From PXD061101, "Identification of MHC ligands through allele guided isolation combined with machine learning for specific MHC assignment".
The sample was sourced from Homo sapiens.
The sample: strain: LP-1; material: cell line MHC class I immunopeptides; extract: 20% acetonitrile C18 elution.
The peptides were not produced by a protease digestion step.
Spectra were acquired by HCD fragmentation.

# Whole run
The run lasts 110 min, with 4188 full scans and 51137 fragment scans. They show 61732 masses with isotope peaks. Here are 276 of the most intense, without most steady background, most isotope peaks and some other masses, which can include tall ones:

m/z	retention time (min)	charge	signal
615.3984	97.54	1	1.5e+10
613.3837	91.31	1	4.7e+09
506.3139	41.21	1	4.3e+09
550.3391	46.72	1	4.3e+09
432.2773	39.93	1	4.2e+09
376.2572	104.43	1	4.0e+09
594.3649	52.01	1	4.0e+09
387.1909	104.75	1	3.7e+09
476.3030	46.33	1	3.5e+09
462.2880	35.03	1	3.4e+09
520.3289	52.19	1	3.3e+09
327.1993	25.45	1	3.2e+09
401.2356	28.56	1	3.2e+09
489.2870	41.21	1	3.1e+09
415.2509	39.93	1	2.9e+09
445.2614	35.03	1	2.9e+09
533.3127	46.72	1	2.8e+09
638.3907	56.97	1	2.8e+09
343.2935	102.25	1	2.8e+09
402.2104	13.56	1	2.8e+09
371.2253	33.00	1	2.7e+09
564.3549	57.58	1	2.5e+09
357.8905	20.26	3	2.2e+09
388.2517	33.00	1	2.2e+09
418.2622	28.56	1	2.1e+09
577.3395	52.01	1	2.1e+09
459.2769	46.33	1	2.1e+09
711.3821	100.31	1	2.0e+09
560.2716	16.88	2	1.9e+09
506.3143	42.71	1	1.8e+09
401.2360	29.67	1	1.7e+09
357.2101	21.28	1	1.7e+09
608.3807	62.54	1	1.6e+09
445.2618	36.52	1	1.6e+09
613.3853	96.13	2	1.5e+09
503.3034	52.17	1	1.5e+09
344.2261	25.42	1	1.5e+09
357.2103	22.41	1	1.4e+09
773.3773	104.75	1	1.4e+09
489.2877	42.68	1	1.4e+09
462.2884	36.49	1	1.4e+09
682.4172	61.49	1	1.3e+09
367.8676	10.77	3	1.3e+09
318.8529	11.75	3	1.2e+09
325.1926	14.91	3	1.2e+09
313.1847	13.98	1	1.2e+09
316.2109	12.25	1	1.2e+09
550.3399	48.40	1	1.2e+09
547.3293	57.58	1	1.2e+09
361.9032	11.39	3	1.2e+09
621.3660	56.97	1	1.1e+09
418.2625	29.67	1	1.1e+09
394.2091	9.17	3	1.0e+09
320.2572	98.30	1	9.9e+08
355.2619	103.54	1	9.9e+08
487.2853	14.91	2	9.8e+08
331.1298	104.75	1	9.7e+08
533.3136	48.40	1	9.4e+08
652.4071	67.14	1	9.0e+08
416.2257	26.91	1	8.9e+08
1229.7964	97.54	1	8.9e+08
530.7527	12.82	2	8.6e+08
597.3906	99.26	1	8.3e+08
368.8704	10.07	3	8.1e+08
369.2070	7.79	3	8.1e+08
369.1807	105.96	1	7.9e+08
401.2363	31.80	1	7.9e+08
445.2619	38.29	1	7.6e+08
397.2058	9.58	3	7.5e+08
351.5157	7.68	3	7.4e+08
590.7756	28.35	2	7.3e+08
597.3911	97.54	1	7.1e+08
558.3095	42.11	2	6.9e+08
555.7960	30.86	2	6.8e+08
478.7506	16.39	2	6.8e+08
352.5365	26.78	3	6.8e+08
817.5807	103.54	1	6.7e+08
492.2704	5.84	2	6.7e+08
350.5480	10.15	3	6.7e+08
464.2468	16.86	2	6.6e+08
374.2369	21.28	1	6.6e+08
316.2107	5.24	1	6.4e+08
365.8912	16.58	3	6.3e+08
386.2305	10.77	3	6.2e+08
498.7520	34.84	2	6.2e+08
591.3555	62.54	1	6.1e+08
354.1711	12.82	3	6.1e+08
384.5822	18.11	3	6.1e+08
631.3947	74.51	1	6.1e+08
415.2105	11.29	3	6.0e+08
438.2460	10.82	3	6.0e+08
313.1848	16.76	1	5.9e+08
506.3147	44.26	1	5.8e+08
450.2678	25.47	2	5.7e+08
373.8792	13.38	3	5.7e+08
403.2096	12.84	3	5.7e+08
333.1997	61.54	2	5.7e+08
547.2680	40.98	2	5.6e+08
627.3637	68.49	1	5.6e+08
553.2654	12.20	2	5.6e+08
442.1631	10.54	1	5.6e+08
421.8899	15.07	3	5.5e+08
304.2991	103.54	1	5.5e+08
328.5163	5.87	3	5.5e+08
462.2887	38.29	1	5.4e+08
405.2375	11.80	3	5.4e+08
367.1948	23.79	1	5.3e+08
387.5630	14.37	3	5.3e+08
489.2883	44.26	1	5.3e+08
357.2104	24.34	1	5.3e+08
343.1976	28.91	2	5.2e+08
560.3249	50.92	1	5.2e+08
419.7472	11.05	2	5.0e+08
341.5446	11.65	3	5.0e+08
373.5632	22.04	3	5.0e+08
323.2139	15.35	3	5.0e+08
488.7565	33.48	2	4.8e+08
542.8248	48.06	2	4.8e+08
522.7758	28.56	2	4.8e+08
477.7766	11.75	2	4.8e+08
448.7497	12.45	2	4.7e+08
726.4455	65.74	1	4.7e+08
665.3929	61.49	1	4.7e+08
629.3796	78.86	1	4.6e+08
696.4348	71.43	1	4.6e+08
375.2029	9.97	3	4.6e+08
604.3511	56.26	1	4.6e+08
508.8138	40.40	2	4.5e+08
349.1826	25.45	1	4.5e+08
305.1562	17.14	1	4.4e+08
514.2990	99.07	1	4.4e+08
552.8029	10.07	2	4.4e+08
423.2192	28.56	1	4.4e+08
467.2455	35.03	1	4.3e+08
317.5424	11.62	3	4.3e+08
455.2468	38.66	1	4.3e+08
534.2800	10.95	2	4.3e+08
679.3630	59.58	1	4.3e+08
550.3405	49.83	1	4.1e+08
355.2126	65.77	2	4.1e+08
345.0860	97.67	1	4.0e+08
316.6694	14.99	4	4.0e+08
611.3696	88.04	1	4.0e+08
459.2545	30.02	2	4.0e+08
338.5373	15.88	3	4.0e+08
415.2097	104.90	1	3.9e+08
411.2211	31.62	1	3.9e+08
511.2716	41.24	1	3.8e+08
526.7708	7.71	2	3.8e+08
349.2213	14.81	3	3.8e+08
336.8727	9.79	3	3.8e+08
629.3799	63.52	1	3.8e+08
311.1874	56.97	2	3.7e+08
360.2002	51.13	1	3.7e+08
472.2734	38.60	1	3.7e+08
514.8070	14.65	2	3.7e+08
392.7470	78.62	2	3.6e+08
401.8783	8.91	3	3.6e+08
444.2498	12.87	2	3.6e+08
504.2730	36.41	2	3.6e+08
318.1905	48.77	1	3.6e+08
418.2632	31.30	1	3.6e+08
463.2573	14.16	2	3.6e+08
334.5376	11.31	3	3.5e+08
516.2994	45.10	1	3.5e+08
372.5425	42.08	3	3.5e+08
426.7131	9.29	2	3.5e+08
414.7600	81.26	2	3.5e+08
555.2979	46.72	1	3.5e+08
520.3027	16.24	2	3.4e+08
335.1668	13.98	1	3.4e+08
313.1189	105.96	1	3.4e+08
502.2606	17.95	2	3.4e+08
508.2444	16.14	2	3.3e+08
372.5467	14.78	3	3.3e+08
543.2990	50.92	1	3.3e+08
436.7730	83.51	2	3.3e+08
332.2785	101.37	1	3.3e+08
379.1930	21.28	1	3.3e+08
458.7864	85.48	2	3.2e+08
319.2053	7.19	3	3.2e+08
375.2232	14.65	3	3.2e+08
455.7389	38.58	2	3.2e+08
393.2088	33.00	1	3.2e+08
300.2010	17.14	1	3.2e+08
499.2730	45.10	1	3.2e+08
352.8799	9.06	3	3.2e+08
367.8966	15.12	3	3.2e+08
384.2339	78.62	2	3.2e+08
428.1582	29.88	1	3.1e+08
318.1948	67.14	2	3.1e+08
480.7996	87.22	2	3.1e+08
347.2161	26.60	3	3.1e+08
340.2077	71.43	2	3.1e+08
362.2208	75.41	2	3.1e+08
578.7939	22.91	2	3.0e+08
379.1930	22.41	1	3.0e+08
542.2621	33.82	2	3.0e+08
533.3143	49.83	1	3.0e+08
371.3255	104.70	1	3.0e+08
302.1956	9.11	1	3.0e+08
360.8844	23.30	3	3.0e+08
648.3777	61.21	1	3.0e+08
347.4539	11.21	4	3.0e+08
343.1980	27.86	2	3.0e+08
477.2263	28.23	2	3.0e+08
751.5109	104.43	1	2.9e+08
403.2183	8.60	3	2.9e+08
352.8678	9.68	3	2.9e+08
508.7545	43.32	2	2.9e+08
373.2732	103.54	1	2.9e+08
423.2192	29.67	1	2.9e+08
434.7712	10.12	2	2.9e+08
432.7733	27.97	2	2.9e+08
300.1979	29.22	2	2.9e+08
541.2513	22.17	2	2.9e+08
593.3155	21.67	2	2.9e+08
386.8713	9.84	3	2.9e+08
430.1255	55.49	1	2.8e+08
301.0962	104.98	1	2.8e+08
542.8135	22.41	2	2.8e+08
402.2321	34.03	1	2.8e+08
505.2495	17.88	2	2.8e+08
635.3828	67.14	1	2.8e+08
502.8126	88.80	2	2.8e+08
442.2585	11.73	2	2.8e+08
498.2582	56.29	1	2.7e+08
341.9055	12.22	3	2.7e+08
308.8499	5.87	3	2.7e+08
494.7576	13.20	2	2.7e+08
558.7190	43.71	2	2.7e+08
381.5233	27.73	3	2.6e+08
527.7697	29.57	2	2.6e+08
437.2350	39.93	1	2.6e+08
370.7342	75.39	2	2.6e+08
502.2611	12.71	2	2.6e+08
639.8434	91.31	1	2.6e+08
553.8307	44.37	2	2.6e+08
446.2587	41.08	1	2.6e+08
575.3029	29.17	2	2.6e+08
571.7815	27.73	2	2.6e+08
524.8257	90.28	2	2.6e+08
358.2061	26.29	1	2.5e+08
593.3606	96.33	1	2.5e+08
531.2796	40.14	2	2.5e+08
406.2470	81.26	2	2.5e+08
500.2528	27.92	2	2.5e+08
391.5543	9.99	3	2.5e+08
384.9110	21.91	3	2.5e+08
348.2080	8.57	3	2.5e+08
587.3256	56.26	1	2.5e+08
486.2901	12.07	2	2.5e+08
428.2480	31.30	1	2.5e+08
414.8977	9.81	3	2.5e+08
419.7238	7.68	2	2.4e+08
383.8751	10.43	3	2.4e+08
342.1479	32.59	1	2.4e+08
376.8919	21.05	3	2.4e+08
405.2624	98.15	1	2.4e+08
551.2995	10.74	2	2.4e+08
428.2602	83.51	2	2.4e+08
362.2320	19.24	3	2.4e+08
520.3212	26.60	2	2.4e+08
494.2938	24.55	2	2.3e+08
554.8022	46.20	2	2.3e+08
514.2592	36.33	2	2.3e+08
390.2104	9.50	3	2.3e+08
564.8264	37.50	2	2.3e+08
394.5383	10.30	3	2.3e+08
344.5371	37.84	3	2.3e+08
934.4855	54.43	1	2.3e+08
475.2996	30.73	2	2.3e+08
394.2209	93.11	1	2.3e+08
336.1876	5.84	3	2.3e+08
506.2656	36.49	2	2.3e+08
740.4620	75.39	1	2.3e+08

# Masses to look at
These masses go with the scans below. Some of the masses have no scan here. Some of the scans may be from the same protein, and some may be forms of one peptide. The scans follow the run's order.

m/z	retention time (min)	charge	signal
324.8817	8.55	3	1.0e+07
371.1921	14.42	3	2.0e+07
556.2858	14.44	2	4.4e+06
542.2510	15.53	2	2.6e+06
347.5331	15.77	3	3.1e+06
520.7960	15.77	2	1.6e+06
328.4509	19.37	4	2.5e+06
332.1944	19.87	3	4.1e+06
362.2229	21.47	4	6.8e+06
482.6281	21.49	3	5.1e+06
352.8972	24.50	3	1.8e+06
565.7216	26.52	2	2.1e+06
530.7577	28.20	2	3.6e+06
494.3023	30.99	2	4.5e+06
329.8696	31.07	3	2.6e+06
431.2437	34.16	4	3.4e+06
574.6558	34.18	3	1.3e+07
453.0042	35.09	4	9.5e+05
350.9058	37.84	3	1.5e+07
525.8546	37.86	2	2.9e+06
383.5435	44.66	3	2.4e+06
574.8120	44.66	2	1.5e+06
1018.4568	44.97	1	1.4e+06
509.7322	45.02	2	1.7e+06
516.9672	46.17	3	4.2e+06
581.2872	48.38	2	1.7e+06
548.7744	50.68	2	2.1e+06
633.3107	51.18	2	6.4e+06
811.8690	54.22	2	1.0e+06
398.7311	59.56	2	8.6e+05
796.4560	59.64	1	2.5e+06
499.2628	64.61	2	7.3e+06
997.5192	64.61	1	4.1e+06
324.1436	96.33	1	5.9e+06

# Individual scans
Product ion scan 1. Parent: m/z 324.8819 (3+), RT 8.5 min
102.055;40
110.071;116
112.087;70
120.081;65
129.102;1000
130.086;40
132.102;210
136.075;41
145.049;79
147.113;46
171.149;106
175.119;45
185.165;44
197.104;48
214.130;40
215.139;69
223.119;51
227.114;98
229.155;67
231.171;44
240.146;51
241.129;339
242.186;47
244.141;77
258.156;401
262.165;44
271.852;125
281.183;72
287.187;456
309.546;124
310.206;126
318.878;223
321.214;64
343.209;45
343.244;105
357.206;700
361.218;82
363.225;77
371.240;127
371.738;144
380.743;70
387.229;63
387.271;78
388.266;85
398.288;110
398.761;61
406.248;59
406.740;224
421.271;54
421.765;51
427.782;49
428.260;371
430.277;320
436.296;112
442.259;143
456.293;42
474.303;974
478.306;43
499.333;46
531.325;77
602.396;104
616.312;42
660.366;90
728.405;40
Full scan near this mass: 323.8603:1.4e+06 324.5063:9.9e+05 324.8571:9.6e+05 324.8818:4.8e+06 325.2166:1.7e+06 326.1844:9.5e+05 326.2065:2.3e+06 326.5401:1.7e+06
Best match: TRLKSRVL (prob. 98%)
Source protein: Hepatoma-derived growth factor-related protein 2 (HDGFL2, Q7Z4V5)
Peak labels:
y1 132.102
y2 231.171
y3 387.271
y4 474.303
y5 602.396
y7++ 436.296
b2 258.156
b3 371.240
b4 499.333
b6++ 371.738
b7++ 421.271
y4-H2O 456.293
y7-NH3++ 427.782
b2-H2O 240.146
b2-NH3 241.129
b6-NH3++ 363.225
a3 343.244
prec-H2O+++ 318.878
internal SRV 343.209
internal RLK 398.288
imm. R-NH3 112.087

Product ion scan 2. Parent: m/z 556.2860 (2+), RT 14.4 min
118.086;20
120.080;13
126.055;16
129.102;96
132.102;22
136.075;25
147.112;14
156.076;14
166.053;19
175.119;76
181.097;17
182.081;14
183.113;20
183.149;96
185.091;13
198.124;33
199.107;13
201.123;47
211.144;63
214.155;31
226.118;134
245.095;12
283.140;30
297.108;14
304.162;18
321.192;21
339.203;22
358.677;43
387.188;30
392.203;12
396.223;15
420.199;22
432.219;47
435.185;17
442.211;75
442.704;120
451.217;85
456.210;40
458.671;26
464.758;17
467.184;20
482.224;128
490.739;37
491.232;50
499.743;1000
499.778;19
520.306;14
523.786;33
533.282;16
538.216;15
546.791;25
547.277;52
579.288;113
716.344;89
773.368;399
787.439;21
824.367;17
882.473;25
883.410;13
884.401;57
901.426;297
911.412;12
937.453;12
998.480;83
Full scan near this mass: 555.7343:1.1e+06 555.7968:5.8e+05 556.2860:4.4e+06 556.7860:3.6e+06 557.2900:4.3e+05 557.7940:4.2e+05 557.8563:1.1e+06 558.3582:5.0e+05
Best match: LPQGHFQER (prob. 99%)
Source protein: Transcription termination factor 2 (TTF2, Q9UNY4)
Peak labels:
y1 175.119
y2 304.162
y3 432.219
y4 579.288
y5 716.344
y5++ 358.677
y6 773.368
y6++ 387.188
y7 901.426
y7++ 451.217
y8 998.480
y8++ 499.743
b2 211.144
b3 339.203
b4 396.223
b5 533.282
b8 937.453
y7-H2O 883.410
y7-NH3 884.401
y7-H2O++ 442.211
y7-NH3++ 442.704
y8-H2O++ 490.739
y8-NH3++ 491.232
b3-H2O 321.192
a2 183.149
prec-H2O++ 547.277
internal PQ-CO 198.124
internal PQ 226.118
internal PQG 283.140
internal PQGH 420.199
imm. F 120.080

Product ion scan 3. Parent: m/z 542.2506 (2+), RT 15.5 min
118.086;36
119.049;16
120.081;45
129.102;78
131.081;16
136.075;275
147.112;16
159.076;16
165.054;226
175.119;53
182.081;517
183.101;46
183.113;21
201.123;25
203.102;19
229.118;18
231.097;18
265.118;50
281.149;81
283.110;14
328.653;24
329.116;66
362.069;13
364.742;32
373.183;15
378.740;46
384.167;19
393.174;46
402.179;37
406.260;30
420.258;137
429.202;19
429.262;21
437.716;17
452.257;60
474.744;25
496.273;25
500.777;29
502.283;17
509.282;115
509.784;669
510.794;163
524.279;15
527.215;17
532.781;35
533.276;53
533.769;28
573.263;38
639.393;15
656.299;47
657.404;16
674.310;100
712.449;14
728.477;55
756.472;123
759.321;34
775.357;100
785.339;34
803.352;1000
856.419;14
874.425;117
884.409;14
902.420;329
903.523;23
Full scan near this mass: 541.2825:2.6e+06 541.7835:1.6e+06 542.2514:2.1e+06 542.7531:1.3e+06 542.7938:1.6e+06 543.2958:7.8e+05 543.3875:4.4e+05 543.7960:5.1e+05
Best match: SEREATEVY (prob. 99%)
Source protein: Guanylate-binding protein 3 (GBP3, Q9H0R5)
Peak labels:
y1 182.081
y2 281.149
b3 373.183
b5 573.263
b6 674.310
b7 803.352
b7++ 402.179
b8 902.420
b6-H2O 656.299
b6-H2O++ 328.653
b7-H2O 785.339
b7-H2O++ 393.174
b8-H2O 884.409
a7 775.357
a8 874.425
internal EV-CO 201.123
internal TE-CO 203.102
internal EV 229.118
internal TE 231.097
imm. Y 136.075

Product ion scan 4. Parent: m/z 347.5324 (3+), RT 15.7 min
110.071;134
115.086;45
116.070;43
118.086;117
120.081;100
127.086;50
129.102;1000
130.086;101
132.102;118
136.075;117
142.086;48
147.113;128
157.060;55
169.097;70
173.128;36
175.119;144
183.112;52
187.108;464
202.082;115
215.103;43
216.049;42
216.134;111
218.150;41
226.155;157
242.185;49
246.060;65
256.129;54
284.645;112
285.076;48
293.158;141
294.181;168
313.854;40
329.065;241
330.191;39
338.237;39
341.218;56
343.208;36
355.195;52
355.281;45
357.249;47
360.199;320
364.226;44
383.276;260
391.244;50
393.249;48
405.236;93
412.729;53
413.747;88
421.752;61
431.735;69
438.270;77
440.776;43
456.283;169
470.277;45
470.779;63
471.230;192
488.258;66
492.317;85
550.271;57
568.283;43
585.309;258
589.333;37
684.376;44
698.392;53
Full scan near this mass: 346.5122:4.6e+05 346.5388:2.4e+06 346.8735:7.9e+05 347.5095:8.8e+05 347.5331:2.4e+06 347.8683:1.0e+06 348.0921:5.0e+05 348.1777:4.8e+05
Best match: DVKLPQGQR (prob. 99%)
Source protein: Mitochondrial dicarboxylate carrier (SLC25A10, Q9UBX3)
Peak labels:
y1 175.119
y3 360.199
y4 488.258
y5 585.309
y5++ 293.158
y6 698.392
y7++ 413.747
b2 215.103
b4 456.283
y4-NH3 471.230
y5-NH3 568.283
y5-NH3++ 284.645
y7-NH3++ 405.236
b4-H2O 438.270
a2 187.108

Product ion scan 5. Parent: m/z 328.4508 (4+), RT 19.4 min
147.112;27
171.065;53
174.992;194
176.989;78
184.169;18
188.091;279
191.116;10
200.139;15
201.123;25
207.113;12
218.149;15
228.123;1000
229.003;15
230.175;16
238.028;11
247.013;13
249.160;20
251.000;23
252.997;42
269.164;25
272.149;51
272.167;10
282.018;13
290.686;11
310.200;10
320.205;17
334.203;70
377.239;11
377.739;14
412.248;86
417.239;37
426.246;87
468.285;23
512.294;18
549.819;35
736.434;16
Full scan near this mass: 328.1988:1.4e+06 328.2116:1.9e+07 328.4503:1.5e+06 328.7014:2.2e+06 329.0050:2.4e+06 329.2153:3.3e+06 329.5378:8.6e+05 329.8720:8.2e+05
Best match: VLYAKNKYLAK (prob. 90%)
Source protein: Protein arginine N-methyltransferase 3 (PRMT3, O60678)
Peak labels:
y1 147.112
y2 218.149
y6 736.434
y8++ 468.285
y9++ 549.819
y2-H2O 200.139
y2-NH3 201.123

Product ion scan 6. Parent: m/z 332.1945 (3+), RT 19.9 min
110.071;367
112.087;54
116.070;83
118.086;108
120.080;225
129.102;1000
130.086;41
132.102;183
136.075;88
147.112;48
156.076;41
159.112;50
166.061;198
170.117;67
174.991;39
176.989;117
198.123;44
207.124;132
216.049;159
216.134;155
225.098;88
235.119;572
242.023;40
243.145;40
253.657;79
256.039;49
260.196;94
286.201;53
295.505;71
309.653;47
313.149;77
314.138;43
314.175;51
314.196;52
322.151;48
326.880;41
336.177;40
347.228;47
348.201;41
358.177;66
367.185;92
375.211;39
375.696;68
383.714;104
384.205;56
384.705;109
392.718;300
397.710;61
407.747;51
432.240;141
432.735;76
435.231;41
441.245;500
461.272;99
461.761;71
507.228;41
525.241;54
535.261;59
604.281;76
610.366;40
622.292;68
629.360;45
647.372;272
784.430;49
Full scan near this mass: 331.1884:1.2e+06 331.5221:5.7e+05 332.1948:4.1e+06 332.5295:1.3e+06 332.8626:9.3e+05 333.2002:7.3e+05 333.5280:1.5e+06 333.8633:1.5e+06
Best match: LPHSVNSKL (prob. 99%)
Source protein: Prostaglandin reductase 3 (PTGR3, Q8N4Q0)
Peak labels:
y1 132.102
y2 260.196
y3 347.228
y4 461.272
y6 647.372
y7 784.430
y7++ 392.718
y8++ 441.245
b3 348.201
b4 435.231
b8++ 432.240
y6-H2O 629.360
y7-H2O++ 383.714
y7-NH3++ 384.205
y8-NH3++ 432.735
internal PHS 322.151
internal PHSVN 535.261
internal PHSVNS 622.292
imm. H 110.071

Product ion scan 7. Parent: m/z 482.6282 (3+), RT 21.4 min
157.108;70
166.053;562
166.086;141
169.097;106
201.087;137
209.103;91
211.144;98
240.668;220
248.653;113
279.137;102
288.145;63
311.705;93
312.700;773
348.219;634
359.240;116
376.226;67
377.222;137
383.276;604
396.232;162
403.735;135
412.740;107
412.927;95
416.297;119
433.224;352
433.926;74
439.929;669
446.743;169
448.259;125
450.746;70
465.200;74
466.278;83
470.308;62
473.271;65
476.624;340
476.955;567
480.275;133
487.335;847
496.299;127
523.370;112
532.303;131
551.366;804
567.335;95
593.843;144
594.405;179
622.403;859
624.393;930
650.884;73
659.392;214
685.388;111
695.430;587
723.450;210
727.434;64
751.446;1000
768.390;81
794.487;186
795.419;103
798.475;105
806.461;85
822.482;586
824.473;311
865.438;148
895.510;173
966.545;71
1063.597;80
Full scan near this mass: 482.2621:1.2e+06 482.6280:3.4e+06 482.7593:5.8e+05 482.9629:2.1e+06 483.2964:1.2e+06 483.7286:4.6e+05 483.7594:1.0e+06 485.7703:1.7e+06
Best match: RLLPAAEAHARLK (prob. 99%)
Source protein: Tripartite motif-containing protein 72 (TRIM72, Q6ZMU5)
Peak labels:
y3 416.297
y4 487.335
y5 624.393
y5++ 312.700
y6 695.430
y6++ 348.219
y7 824.473
y7++ 412.740
y8 895.510
y8++ 448.259
y9 966.545
y10 1063.597
y10++ 532.303
b3 383.276
b4++ 240.668
b5 551.366
b6 622.403
b6++ 311.705
b7 751.446
b7++ 376.226
b8 822.482
b9++ 480.275
b11++ 593.843
y4-NH3 470.308
y7-H2O 806.461
y7-H2O++ 403.735
a5 523.370
a6 594.405
a7 723.450
a8 794.487
prec-H2O+++ 476.624
prec-NH3+++ 476.955
internal PA 169.097
internal AE 201.087
internal AH 209.103
internal LP 211.144

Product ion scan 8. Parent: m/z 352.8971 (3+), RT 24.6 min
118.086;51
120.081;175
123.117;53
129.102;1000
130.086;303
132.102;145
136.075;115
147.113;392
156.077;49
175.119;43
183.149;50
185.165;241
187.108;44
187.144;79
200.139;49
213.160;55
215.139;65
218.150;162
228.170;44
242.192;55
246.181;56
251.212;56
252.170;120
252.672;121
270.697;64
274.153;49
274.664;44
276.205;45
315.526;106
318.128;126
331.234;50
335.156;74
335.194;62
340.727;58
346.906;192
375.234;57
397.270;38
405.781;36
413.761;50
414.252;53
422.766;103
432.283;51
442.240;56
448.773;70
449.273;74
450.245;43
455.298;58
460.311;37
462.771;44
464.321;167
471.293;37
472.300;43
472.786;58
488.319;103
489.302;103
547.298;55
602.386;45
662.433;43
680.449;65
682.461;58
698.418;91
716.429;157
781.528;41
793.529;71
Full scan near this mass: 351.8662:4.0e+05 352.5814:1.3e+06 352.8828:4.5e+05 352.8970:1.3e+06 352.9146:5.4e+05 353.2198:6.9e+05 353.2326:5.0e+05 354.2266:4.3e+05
Best match: LVKNLGTIAK (prob. 99%)
Source protein: Endoplasmin (HSP90B1, P14625)
Peak labels:
y1 147.113
y2 218.150
y3 331.234
y4 432.283
y5 489.302
y6 602.386
y7 716.429
y8++ 422.766
y9++ 472.300
b2 213.160
b4 455.298
y1-H2O 129.102
y1-NH3 130.086
y2-H2O 200.139
y5-H2O 471.293
y7-H2O 698.418
y8-H2O++ 413.761
y8-NH3++ 414.252
a2 185.165

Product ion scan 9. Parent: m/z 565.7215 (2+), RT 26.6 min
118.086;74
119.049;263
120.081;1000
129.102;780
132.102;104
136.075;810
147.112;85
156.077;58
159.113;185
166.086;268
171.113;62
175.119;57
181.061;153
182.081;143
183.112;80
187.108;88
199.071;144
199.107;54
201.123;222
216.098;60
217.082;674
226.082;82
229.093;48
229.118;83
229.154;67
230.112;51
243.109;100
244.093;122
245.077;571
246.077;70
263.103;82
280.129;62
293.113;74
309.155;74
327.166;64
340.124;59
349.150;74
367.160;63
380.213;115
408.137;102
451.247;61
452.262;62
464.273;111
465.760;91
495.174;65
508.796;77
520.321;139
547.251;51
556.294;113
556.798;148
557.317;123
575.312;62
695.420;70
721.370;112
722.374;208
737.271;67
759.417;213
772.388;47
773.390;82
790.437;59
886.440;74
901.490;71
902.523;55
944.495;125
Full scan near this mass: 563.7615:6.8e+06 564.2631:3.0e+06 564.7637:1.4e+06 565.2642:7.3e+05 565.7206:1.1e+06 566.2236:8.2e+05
Best match: DEYSNQNNF (prob. 99%)
Source protein: Major prion protein (PRNP, P04156)
Peak labels:
y1 166.086
y2 280.129
b2 245.077
b3 408.137
b4 495.174
b6 737.271
y2-NH3 263.103
a2 217.082
imm. F 120.081
imm. Y 136.075

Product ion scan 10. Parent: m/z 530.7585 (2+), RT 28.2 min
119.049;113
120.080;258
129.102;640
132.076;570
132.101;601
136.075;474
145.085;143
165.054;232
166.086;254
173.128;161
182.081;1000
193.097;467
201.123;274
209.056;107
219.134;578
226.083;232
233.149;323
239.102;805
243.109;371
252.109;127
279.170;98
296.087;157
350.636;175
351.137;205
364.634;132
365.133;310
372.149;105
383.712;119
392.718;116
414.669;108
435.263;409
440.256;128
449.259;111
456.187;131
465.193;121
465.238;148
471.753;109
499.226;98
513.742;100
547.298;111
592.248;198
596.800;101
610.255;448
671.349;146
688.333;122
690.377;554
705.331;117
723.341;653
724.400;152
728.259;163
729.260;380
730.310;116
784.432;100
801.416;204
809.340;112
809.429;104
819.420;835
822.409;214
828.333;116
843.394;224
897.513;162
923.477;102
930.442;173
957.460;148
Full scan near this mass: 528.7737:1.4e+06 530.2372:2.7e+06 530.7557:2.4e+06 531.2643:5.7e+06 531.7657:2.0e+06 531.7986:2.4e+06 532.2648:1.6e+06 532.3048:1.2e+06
Best match: ETHNGALVGY (prob. 90%)
Source protein: Receptor-type tyrosine-protein phosphatase S (PTPRS, Q13332)
Peak labels:
y1 182.081
y2 239.102
b6 610.255
b7 723.341
b8 822.409
b6-H2O 592.248
b7-H2O 705.331
internal NGA 243.109
imm. Y 136.075

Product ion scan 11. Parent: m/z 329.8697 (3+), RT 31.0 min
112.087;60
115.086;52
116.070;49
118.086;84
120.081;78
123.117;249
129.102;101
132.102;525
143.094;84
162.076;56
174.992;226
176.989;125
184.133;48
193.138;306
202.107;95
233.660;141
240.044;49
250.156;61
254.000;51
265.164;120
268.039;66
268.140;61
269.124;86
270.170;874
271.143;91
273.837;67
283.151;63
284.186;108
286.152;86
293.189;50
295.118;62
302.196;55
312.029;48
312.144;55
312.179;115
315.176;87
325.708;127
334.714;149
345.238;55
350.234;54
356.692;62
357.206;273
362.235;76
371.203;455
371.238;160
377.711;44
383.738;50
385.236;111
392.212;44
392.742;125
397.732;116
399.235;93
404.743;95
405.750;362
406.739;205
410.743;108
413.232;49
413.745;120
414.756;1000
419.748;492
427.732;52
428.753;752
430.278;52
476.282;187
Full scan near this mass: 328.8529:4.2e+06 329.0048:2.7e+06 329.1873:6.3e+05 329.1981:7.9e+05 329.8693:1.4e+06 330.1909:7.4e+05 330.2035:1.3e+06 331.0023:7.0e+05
Best match: ERLIRTSL (prob. 95%)
Source protein: Protein KIBRA (WWC1, Q8IX03)
Peak labels:
y1 132.102
y4 476.282
b2 286.152
b3 399.235
b5++ 334.714
b6++ 385.236
b7++ 428.753
b2-H2O 268.140
b2-NH3 269.124
b5-H2O++ 325.708
b7-H2O++ 419.748
a3 371.238
imm. R-NH3 112.087

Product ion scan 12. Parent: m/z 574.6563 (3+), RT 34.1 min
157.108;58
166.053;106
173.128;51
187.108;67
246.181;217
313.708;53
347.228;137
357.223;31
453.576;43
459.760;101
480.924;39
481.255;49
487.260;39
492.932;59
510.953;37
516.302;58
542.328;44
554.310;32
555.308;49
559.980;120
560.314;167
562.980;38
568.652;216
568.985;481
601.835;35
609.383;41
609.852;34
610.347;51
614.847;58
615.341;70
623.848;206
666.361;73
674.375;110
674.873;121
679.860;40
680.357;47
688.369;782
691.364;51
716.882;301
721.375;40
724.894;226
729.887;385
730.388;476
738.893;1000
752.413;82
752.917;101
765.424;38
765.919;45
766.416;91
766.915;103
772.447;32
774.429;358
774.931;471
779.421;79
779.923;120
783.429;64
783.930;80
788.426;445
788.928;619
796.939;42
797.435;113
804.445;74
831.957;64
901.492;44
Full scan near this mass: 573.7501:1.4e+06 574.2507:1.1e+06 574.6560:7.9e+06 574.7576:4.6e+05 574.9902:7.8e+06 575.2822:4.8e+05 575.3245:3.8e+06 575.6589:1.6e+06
Best match: RTVIRYELNTETVK (prob. 99%)
Source protein: Myocilin (MYOC, Q99972)
Peak labels:
y2 246.181
y3 347.228
y6 691.364
y7 804.445
y13++ 783.429
b3 357.223
b5++ 313.708
b7++ 459.760
b8++ 516.302
b10++ 623.848
b11++ 688.369
b12++ 738.893
b13++ 788.426
y13-H2O++ 774.429
b5-NH3 609.383
b6-NH3 772.447
b7-NH3 901.492
b10-H2O++ 614.847
b11-NH3++ 679.860
b12-H2O++ 729.887
b13-H2O++ 779.421
prec-H2O+++ 568.652
prec-NH3+++ 568.985
b11-NH3++ M+1 680.357
b12-H2O++ M+1 730.388
y13-H2O++ M+1 774.931
b13-H2O++ M+1 779.923
y13++ M+1 783.930
b13++ M+1 788.928

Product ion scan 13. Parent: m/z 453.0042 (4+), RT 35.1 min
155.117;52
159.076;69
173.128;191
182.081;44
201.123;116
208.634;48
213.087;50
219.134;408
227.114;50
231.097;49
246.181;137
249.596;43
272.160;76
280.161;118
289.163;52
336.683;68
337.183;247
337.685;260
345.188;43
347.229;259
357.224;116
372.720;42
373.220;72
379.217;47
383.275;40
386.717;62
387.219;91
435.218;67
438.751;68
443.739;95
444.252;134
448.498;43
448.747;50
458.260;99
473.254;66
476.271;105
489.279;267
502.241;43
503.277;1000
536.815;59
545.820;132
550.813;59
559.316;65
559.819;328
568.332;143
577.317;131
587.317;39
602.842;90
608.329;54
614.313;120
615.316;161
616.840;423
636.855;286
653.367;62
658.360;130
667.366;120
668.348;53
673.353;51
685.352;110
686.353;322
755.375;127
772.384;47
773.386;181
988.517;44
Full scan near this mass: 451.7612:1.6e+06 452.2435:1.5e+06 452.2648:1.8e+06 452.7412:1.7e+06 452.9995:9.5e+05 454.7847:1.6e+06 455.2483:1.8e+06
Relative to scan 12, the neutral mass is about 87.04 Da heavier. The peaks in common include that scan's y2 and y3. Shifted by that mass, divided by the ion's charge: scan 12's b3 to 444.252 (b4 here), b5++ to 357.224 (b6++ here), b7++ to 503.277 (b8++ here), b8++ to 559.819 (b9++ here), b10++ to 667.366 (b11++ here).
Best match: SRTVIRYELNTETVK (prob. 90%)
Source protein: Myocilin (MYOC, Q99972)
Peak labels:
y2 246.181
y3 347.229
y4 476.271
y5 577.317
y5++ 289.163
b3 345.188
b4 444.252
b6++ 357.224
b8++ 503.277
b9++ 559.819
b10++ 616.840
b11++ 667.366
y4-H2O 458.260
y5-H2O++ 280.161
y6-H2O 673.353
b2-NH3 227.114
b8-NH3 988.517
b9-H2O++ 550.813
b10-NH3++ 608.329
b11-H2O++ 658.360
prec-H2O++++ 448.498
prec-NH3++++ 448.747
internal TV-CO 173.128
internal TV 201.123
internal TE-H2O 213.087
internal TE 231.097

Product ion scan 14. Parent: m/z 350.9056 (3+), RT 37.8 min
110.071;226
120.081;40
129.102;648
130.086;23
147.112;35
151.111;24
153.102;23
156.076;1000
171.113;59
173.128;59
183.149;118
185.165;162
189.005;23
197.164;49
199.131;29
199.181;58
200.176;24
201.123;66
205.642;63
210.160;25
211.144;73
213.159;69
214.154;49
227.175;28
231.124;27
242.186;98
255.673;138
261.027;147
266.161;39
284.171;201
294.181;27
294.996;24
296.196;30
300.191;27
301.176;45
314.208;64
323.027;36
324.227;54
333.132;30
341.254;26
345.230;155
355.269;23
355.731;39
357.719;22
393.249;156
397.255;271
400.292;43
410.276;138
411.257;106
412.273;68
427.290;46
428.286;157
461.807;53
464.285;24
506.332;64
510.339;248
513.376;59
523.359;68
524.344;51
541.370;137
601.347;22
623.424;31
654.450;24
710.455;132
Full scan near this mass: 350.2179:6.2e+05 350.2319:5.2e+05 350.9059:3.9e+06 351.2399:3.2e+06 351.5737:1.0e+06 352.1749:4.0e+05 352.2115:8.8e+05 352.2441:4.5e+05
Best match: KVLSILLKH (prob. 99%)
Source protein: Nuclear factor NF-kappa-B p105 subunit (NFKB1, P19838)
Peak labels:
y1 156.076
y2 284.171
y3 397.255
y3++ 199.131
y4 510.339
y4++ 255.673
y5 623.424
y6 710.455
y6++ 355.731
y7++ 412.273
y8++ 461.807
b3 341.254
b4 428.286
b5 541.370
b6 654.450
y2-H2O 266.161
b2-H2O 210.160
b2-NH3 211.144
b3-NH3 324.227
b4-H2O 410.276
b4-NH3 411.257
b4-H2O++ 205.642
b5-H2O 523.359
b5-NH3 524.344
a2 200.176
a4 400.292
a5 513.376
prec-NH3+++ 345.230
internal LS-CO 173.128
internal VL-CO 185.165
internal IL-CO 199.181
internal LS 201.123
internal VL 213.159
internal IL 227.175
internal LK 242.186
internal LSI-H2O 296.196
internal VLS 300.191
internal LSI 314.208
internal LLK 355.269
internal LSIL 427.290
imm. H 110.071

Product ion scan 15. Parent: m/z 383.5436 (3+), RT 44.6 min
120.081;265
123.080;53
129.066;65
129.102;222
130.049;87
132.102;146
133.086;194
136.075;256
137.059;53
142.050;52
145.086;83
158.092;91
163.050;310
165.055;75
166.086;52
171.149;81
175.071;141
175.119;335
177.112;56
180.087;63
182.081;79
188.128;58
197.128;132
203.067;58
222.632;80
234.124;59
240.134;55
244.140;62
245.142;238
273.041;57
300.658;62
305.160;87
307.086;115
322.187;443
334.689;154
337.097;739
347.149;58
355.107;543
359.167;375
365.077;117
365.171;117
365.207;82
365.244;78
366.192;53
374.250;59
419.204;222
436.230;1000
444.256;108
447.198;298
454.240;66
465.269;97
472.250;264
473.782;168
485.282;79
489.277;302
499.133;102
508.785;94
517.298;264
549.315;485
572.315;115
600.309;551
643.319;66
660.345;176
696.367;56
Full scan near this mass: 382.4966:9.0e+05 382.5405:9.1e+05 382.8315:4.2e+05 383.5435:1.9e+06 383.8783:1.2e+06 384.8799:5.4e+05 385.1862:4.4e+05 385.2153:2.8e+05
Best match: DSRLQLNFR (prob. 99%)
Source protein: Carbonic anhydrase 9 (CA9, Q16790)
Peak labels:
y1 175.119
y2 322.187
y3 436.230
y4 549.315
y7++ 473.782
y8++ 517.298
b2 203.067
b3 359.167
b3++ 180.087
b4 472.250
b5 600.309
b5++ 300.658
y1-NH3 158.092
y2-NH3 305.160
y3-NH3 419.204
y5-NH3 660.345
y7-NH3++ 465.269
y8-NH3++ 508.785
b4-H2O 454.240
b6-NH3 696.367
a2 175.071
a4 444.256
a5 572.315
internal SR 244.140
internal SRLQ 485.282
imm. F 120.081

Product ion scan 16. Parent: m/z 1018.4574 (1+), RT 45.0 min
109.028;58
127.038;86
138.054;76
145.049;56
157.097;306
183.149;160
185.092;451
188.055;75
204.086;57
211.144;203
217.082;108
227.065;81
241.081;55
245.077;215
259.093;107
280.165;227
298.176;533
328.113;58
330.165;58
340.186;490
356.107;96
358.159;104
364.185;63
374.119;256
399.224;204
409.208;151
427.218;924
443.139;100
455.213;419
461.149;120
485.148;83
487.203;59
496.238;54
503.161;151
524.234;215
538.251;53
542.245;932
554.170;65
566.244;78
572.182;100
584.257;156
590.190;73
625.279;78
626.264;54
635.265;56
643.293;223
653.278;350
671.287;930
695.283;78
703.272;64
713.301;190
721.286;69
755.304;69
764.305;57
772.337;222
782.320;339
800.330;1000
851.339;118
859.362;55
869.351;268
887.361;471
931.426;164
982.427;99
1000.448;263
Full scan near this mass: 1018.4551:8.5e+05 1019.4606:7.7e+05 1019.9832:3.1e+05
Best match: SPLEDEESL (prob. 99%)
Source protein: Claspin (CLSPN, Q9HAW4)
Peak labels:
y6 721.286
y8 931.426
b2 185.092
b3 298.176
b4 427.218
b5 542.245
b6 671.287
b7 800.330
b8 887.361
y3-H2O 330.165
y6-H2O 703.272
b4-H2O 409.208
b5-H2O 524.234
b6-H2O 653.278
b7-H2O 782.320
b8-H2O 869.351
a2 157.097
a4 399.224
a6 643.293
a7 772.337
a8 859.362
prec-H2O 1000.448
internal PL-CO 183.149
internal PL 211.144
internal ES 217.082
internal ED-H2O 227.065
internal EE-H2O 241.081
internal ED 245.077
internal EE 259.093
internal PLE 340.186
internal EDE-H2O 356.107
internal LED 358.159
internal EDE 374.119
internal PLED 455.213
internal DEES 461.149
internal LEDE 487.203
internal EDEE 503.161
internal PLEDE 584.257
internal PLEDEE 713.301

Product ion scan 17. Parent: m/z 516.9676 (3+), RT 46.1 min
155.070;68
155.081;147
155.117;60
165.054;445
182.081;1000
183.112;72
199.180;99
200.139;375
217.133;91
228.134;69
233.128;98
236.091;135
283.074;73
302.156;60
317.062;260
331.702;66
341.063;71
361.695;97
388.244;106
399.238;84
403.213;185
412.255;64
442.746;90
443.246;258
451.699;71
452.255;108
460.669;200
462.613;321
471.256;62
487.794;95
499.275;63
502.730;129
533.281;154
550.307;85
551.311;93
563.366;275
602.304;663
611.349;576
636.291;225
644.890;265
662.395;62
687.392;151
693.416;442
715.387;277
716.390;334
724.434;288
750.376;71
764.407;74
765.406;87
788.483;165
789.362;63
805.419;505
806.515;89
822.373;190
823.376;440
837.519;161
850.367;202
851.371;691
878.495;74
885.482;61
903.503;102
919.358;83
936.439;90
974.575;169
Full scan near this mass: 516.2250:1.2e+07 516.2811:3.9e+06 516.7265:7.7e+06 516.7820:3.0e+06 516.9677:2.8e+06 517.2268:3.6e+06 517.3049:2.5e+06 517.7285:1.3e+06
Best match: YPSKVHILPRPLE (prob. 99%)
Source protein: Myocilin (MYOC, Q99972)
Peak labels:
y5 611.349
y6 724.434
y7 837.519
y8 974.575
y8++ 487.794
y12++ 693.416
y12+++ 462.613
a2 233.128

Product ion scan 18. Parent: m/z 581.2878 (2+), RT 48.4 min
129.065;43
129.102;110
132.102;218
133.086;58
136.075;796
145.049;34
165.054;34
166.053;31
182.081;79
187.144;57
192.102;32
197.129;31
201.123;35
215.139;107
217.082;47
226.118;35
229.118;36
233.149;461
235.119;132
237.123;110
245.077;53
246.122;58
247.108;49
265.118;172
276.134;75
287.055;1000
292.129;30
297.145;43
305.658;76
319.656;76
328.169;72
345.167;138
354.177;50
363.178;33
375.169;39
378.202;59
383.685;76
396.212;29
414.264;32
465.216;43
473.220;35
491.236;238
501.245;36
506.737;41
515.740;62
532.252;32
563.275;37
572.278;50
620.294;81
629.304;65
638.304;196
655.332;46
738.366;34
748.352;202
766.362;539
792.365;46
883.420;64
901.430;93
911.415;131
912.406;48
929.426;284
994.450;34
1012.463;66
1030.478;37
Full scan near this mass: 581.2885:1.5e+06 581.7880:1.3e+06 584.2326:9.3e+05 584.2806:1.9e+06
Best match: HPQQFQYTL (prob. 99%)
Source protein: Phytanoyl-CoA dioxygenase, peroxisomal (PHYH, O14832)
Peak labels:
y1 132.102
y2 233.149
y3 396.212
b2 235.119
b3 363.178
b4 491.236
b4++ 246.122
b5 638.304
b5++ 319.656
b6 766.362
b6++ 383.685
b7 929.426
b7++ 465.216
b8 1030.478
b8++ 515.740
y2-H2O 215.139
y3-H2O 378.202
b3-H2O 345.167
b4-H2O 473.220
b5-H2O 620.294
b6-H2O 748.352
b6-NH3++ 375.169
b7-H2O 911.415
b7-NH3 912.406
b8-H2O 1012.463
b8-H2O++ 506.737
a6 738.366
a7 901.430
prec-H2O++ 572.278
internal PQ 226.118
internal YT-CO 237.123
internal YT-H2O 247.108
internal YT 265.118
internal QF 276.134
internal QY 292.129
internal PQQ 354.177
internal PQQF 501.245
internal QQFQ 532.252
internal PQQFQ 629.304
internal PQQFQY 792.365
imm. Y 136.075

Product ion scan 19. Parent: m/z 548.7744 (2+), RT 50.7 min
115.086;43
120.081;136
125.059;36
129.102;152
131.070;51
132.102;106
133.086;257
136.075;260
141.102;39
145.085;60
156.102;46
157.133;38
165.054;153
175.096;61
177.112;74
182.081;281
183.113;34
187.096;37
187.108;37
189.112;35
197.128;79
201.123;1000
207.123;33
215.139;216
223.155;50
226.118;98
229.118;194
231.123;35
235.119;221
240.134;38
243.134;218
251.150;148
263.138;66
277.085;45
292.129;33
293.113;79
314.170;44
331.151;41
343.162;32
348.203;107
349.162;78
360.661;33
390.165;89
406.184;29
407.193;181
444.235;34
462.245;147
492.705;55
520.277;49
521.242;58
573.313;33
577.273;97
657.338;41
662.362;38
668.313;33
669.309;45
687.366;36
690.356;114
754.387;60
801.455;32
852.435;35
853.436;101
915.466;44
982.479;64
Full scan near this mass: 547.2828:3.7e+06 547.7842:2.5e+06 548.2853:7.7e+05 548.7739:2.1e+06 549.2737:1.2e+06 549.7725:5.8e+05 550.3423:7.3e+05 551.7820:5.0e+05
Best match: DINPHIPQY (prob. 99%)
Source protein: Pre-mRNA-splicing factor SLU7 (SLU7, O95391)
Peak labels:
y1 182.081
y3 407.193
y4 520.277
y5 657.338
y6 754.387
b2 229.118
b3 343.162
b5 577.273
b6 690.356
b8 915.466
y2-H2O 292.129
y2-NH3 293.113
y3-NH3 390.165
a2 201.123
a6 662.362
internal PH-CO 207.123
internal HI-CO 223.155
internal PQ 226.118
internal PH 235.119
internal HI 251.150
internal PHI 348.203
internal NPH 349.162
internal INPH 462.245
internal PHIPQ 573.313
imm. Y 136.075

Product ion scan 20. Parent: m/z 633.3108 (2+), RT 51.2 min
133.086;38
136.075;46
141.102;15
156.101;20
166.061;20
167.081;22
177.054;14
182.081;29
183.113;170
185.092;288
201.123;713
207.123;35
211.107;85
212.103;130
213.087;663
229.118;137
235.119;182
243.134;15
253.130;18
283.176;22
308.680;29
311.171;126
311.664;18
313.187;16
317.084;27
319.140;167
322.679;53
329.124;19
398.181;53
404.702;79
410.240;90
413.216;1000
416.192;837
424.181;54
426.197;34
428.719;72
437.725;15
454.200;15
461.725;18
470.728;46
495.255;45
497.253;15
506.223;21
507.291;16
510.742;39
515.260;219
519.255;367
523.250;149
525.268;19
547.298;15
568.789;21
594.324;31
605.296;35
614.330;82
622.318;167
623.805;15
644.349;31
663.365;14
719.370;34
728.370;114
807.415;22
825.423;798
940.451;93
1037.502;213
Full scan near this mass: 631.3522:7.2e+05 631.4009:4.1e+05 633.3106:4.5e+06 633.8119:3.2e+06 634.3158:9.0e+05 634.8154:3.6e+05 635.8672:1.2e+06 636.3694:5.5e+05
Best match: EVPDPNVVPHY (prob. 99%)
Source protein: Man(5)GlcNAc(2)-PP-dolichol translocation protein RFT1 (RFT1, Q96AA3)
Peak labels:
y1 182.081
y2 319.140
y3 416.192
y4 515.260
y5 614.330
y6 728.370
y7 825.423
y7++ 413.216
y8 940.451
y8++ 470.728
y9 1037.502
y9++ 519.255
y10++ 568.789
b2 229.118
y3-H2O 398.181
y4-H2O 497.253
y7-NH3++ 404.702
y8-H2O++ 461.725
y9-NH3++ 510.742
b2-H2O 211.107
a2 201.123
internal PD-CO 185.092
internal PH-CO 207.123
internal PN 212.103
internal PD 213.087
internal PH 235.119
internal PNV 311.171
internal NVV 313.187
internal PNVV 410.240
internal PDPN 424.181
internal DPNV 426.197
internal PNVVP 507.291
internal PDPNV 523.250
internal PDPNVV 622.318
internal PNVVPH 644.349
imm. Y 136.075

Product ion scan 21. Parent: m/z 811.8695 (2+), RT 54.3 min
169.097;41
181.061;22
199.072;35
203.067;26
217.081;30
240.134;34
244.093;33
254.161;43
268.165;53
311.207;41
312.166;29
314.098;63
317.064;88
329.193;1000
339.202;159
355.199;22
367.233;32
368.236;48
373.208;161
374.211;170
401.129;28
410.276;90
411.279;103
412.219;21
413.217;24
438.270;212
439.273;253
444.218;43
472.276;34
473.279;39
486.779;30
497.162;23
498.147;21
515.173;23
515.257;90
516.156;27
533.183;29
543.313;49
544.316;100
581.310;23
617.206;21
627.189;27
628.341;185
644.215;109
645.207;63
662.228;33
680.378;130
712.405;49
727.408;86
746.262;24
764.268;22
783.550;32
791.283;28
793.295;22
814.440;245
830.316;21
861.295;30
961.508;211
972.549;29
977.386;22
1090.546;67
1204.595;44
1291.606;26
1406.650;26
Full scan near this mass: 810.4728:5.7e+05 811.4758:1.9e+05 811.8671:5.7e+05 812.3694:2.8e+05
Best match: ESDSNEFSVIADPRG (prob. 99%)
Source protein: Endoplasmin (HSP90B1, P14625)
Peak labels:
y3 329.193
y4 444.218
y5 515.257
y6 628.341
y7 727.408
y8 814.440
y9 961.508
y10 1090.546
y11 1204.595
y13 1406.650
b2 217.081
b5 533.183
b6 662.228
y3-NH3 312.166
y7-H2O++ 355.199
b2-H2O 199.072
b3-H2O 314.098
b4-H2O 401.129
b5-H2O 515.173
b5-NH3 516.156
b6-H2O 644.215
b7-H2O 791.283
b9-H2O 977.386
internal SD 203.067
internal NE 244.093
internal PR 254.161

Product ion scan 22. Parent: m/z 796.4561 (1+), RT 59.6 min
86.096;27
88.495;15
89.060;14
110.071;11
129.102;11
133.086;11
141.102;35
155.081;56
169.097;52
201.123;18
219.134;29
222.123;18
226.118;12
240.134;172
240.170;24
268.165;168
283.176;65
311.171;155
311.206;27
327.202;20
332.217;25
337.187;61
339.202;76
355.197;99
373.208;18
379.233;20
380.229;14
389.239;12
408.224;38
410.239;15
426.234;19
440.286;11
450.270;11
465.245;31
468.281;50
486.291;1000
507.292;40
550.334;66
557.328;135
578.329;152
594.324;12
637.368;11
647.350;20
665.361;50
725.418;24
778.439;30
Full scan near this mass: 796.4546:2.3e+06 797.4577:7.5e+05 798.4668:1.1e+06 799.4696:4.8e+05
Best match: APAAPGLSL (prob. 99%)
Source protein: Transcription termination factor 2 (TTF2, Q9UNY4)
Peak labels:
y2 219.134
y3 332.217
y4 389.239
y5 486.291
y6 557.328
y8 725.418
b2 169.097
b3 240.134
b4 311.171
b5 408.224
b6 465.245
b7 578.329
b8 665.361
y2-H2O 201.123
y5-H2O 468.281
b8-H2O 647.350
a2 141.102
a4 283.176
a5 380.229
a7 550.334
a8 637.368
prec-H2O 778.439
internal PG 155.081
internal APG 226.118
internal PGL 268.165
internal PAAP 337.187
internal APGL 339.202
internal PGLS 355.197
internal PAAPGL 507.292
imm. L/I 86.096

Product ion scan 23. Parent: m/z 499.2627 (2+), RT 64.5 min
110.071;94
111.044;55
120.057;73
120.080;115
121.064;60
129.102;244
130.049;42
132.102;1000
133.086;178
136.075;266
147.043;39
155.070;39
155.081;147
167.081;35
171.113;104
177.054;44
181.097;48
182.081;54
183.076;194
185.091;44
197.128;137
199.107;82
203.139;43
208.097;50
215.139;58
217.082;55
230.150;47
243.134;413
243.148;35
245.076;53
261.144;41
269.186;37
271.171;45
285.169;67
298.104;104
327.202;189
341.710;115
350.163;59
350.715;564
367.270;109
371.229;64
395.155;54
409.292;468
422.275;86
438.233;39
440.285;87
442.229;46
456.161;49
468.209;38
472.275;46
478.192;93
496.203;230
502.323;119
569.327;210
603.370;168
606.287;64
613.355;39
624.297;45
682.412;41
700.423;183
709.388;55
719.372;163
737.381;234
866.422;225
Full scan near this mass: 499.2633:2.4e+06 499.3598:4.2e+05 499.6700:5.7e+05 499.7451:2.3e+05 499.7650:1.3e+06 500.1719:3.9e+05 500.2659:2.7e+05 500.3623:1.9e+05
Best match: [Gln->pyro-Glu]-QADPTKLEL (prob. 99%)
Source protein: Pre-mRNA-splicing factor SLU7 (SLU7, O95391)
Peak labels:
y1 132.102
y2 261.144
y4 502.323
y5 603.370
y6 700.423
y6++ 350.715
b2 183.076
b3 298.104
b4 395.155
b5 496.203
b6 624.297
b7 737.381
b8 866.422
y2-H2O 243.134
y4-NH3++ 243.148
y6-H2O 682.412
y6-H2O++ 341.710
b5-H2O 478.192
b6-H2O 606.287
b7-H2O 719.372
a2 155.081
a5 468.209
a7 709.388
internal PT-CO 171.113
internal PT-H2O 181.097
internal PT 199.107
internal TK 230.150
internal PTK 327.202
internal KLE 371.229
internal PTKL 440.285
internal DPTK 442.229
internal TKLE 472.275
internal PTKLE 569.327

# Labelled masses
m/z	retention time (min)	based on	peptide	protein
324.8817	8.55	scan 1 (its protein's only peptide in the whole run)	TRLKSRVL	HDGFL2 (rests on one peptide)
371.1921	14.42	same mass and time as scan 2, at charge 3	LPQGHFQER	TTF2
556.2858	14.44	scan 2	LPQGHFQER	TTF2
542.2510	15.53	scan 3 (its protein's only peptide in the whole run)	SEREATEVY	GBP3 (rests on one peptide)
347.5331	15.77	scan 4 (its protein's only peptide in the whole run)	DVKLPQGQR	SLC25A10 (rests on one peptide)
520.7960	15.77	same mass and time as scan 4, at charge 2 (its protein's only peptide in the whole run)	DVKLPQGQR	SLC25A10 (rests on one peptide)
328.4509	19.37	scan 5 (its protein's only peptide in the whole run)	VLYAKNKYLAK	PRMT3 (rests on one peptide)
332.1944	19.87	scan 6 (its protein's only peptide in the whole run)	LPHSVNSKL	PTGR3 (rests on one peptide)
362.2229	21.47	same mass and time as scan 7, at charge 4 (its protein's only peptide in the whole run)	RLLPAAEAHARLK	TRIM72 (rests on one peptide)
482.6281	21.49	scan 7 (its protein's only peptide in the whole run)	RLLPAAEAHARLK	TRIM72 (rests on one peptide)
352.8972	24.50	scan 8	LVKNLGTIAK	HSP90B1
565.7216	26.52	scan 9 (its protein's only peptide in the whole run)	DEYSNQNNF	PRNP (rests on one peptide)
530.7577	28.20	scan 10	ETHNGALVGY	PTPRS
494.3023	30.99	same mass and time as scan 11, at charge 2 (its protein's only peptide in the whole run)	ERLIRTSL	WWC1 (rests on one peptide)
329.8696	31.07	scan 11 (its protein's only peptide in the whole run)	ERLIRTSL	WWC1 (rests on one peptide)
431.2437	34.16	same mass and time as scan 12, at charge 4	RTVIRYELNTETVK	MYOC
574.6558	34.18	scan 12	RTVIRYELNTETVK	MYOC
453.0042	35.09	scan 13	SRTVIRYELNTETVK	MYOC
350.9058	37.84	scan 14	KVLSILLKH	NFKB1
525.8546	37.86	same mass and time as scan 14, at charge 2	KVLSILLKH	NFKB1
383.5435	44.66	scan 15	DSRLQLNFR	CA9
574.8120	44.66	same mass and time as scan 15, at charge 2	DSRLQLNFR	CA9
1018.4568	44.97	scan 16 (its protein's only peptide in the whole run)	SPLEDEESL	CLSPN (rests on one peptide)
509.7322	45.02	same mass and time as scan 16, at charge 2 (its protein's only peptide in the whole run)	SPLEDEESL	CLSPN (rests on one peptide)
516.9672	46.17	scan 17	YPSKVHILPRPLE	MYOC
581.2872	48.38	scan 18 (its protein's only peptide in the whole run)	HPQQFQYTL	PHYH (rests on one peptide)
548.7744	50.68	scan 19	DINPHIPQY	SLU7
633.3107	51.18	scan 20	EVPDPNVVPHY	RFT1
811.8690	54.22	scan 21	ESDSNEFSVIADPRG	HSP90B1
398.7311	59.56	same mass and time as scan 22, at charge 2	APAAPGLSL	TTF2
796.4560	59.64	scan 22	APAAPGLSL	TTF2
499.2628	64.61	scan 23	[Gln->pyro-Glu]-QADPTKLEL	SLU7
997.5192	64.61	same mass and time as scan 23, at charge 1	[Gln->pyro-Glu]-QADPTKLEL	SLU7
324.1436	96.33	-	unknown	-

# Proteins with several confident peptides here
- Scans 2 and 22: 2 peptides of Transcription termination factor 2 (TTF2, Q9UNY4). These scans cover residues 308-316 and 333-341 of its 1162 residues.
- Scans 8 and 21: 2 peptides of Endoplasmin (HSP90B1, P14625). These scans cover residues 159-168 and 224-238 of its 803 residues.
- Scans 12, 13 and 17: 3 peptides of Myocilin (MYOC, Q99972). These scans cover residues 311-323 and 341-355 of its 504 residues.
- Scans 19 and 23: 2 peptides of Pre-mRNA-splicing factor SLU7 (SLU7, O95391). These scans cover residues 58-66 and 344-352 of its 586 residues.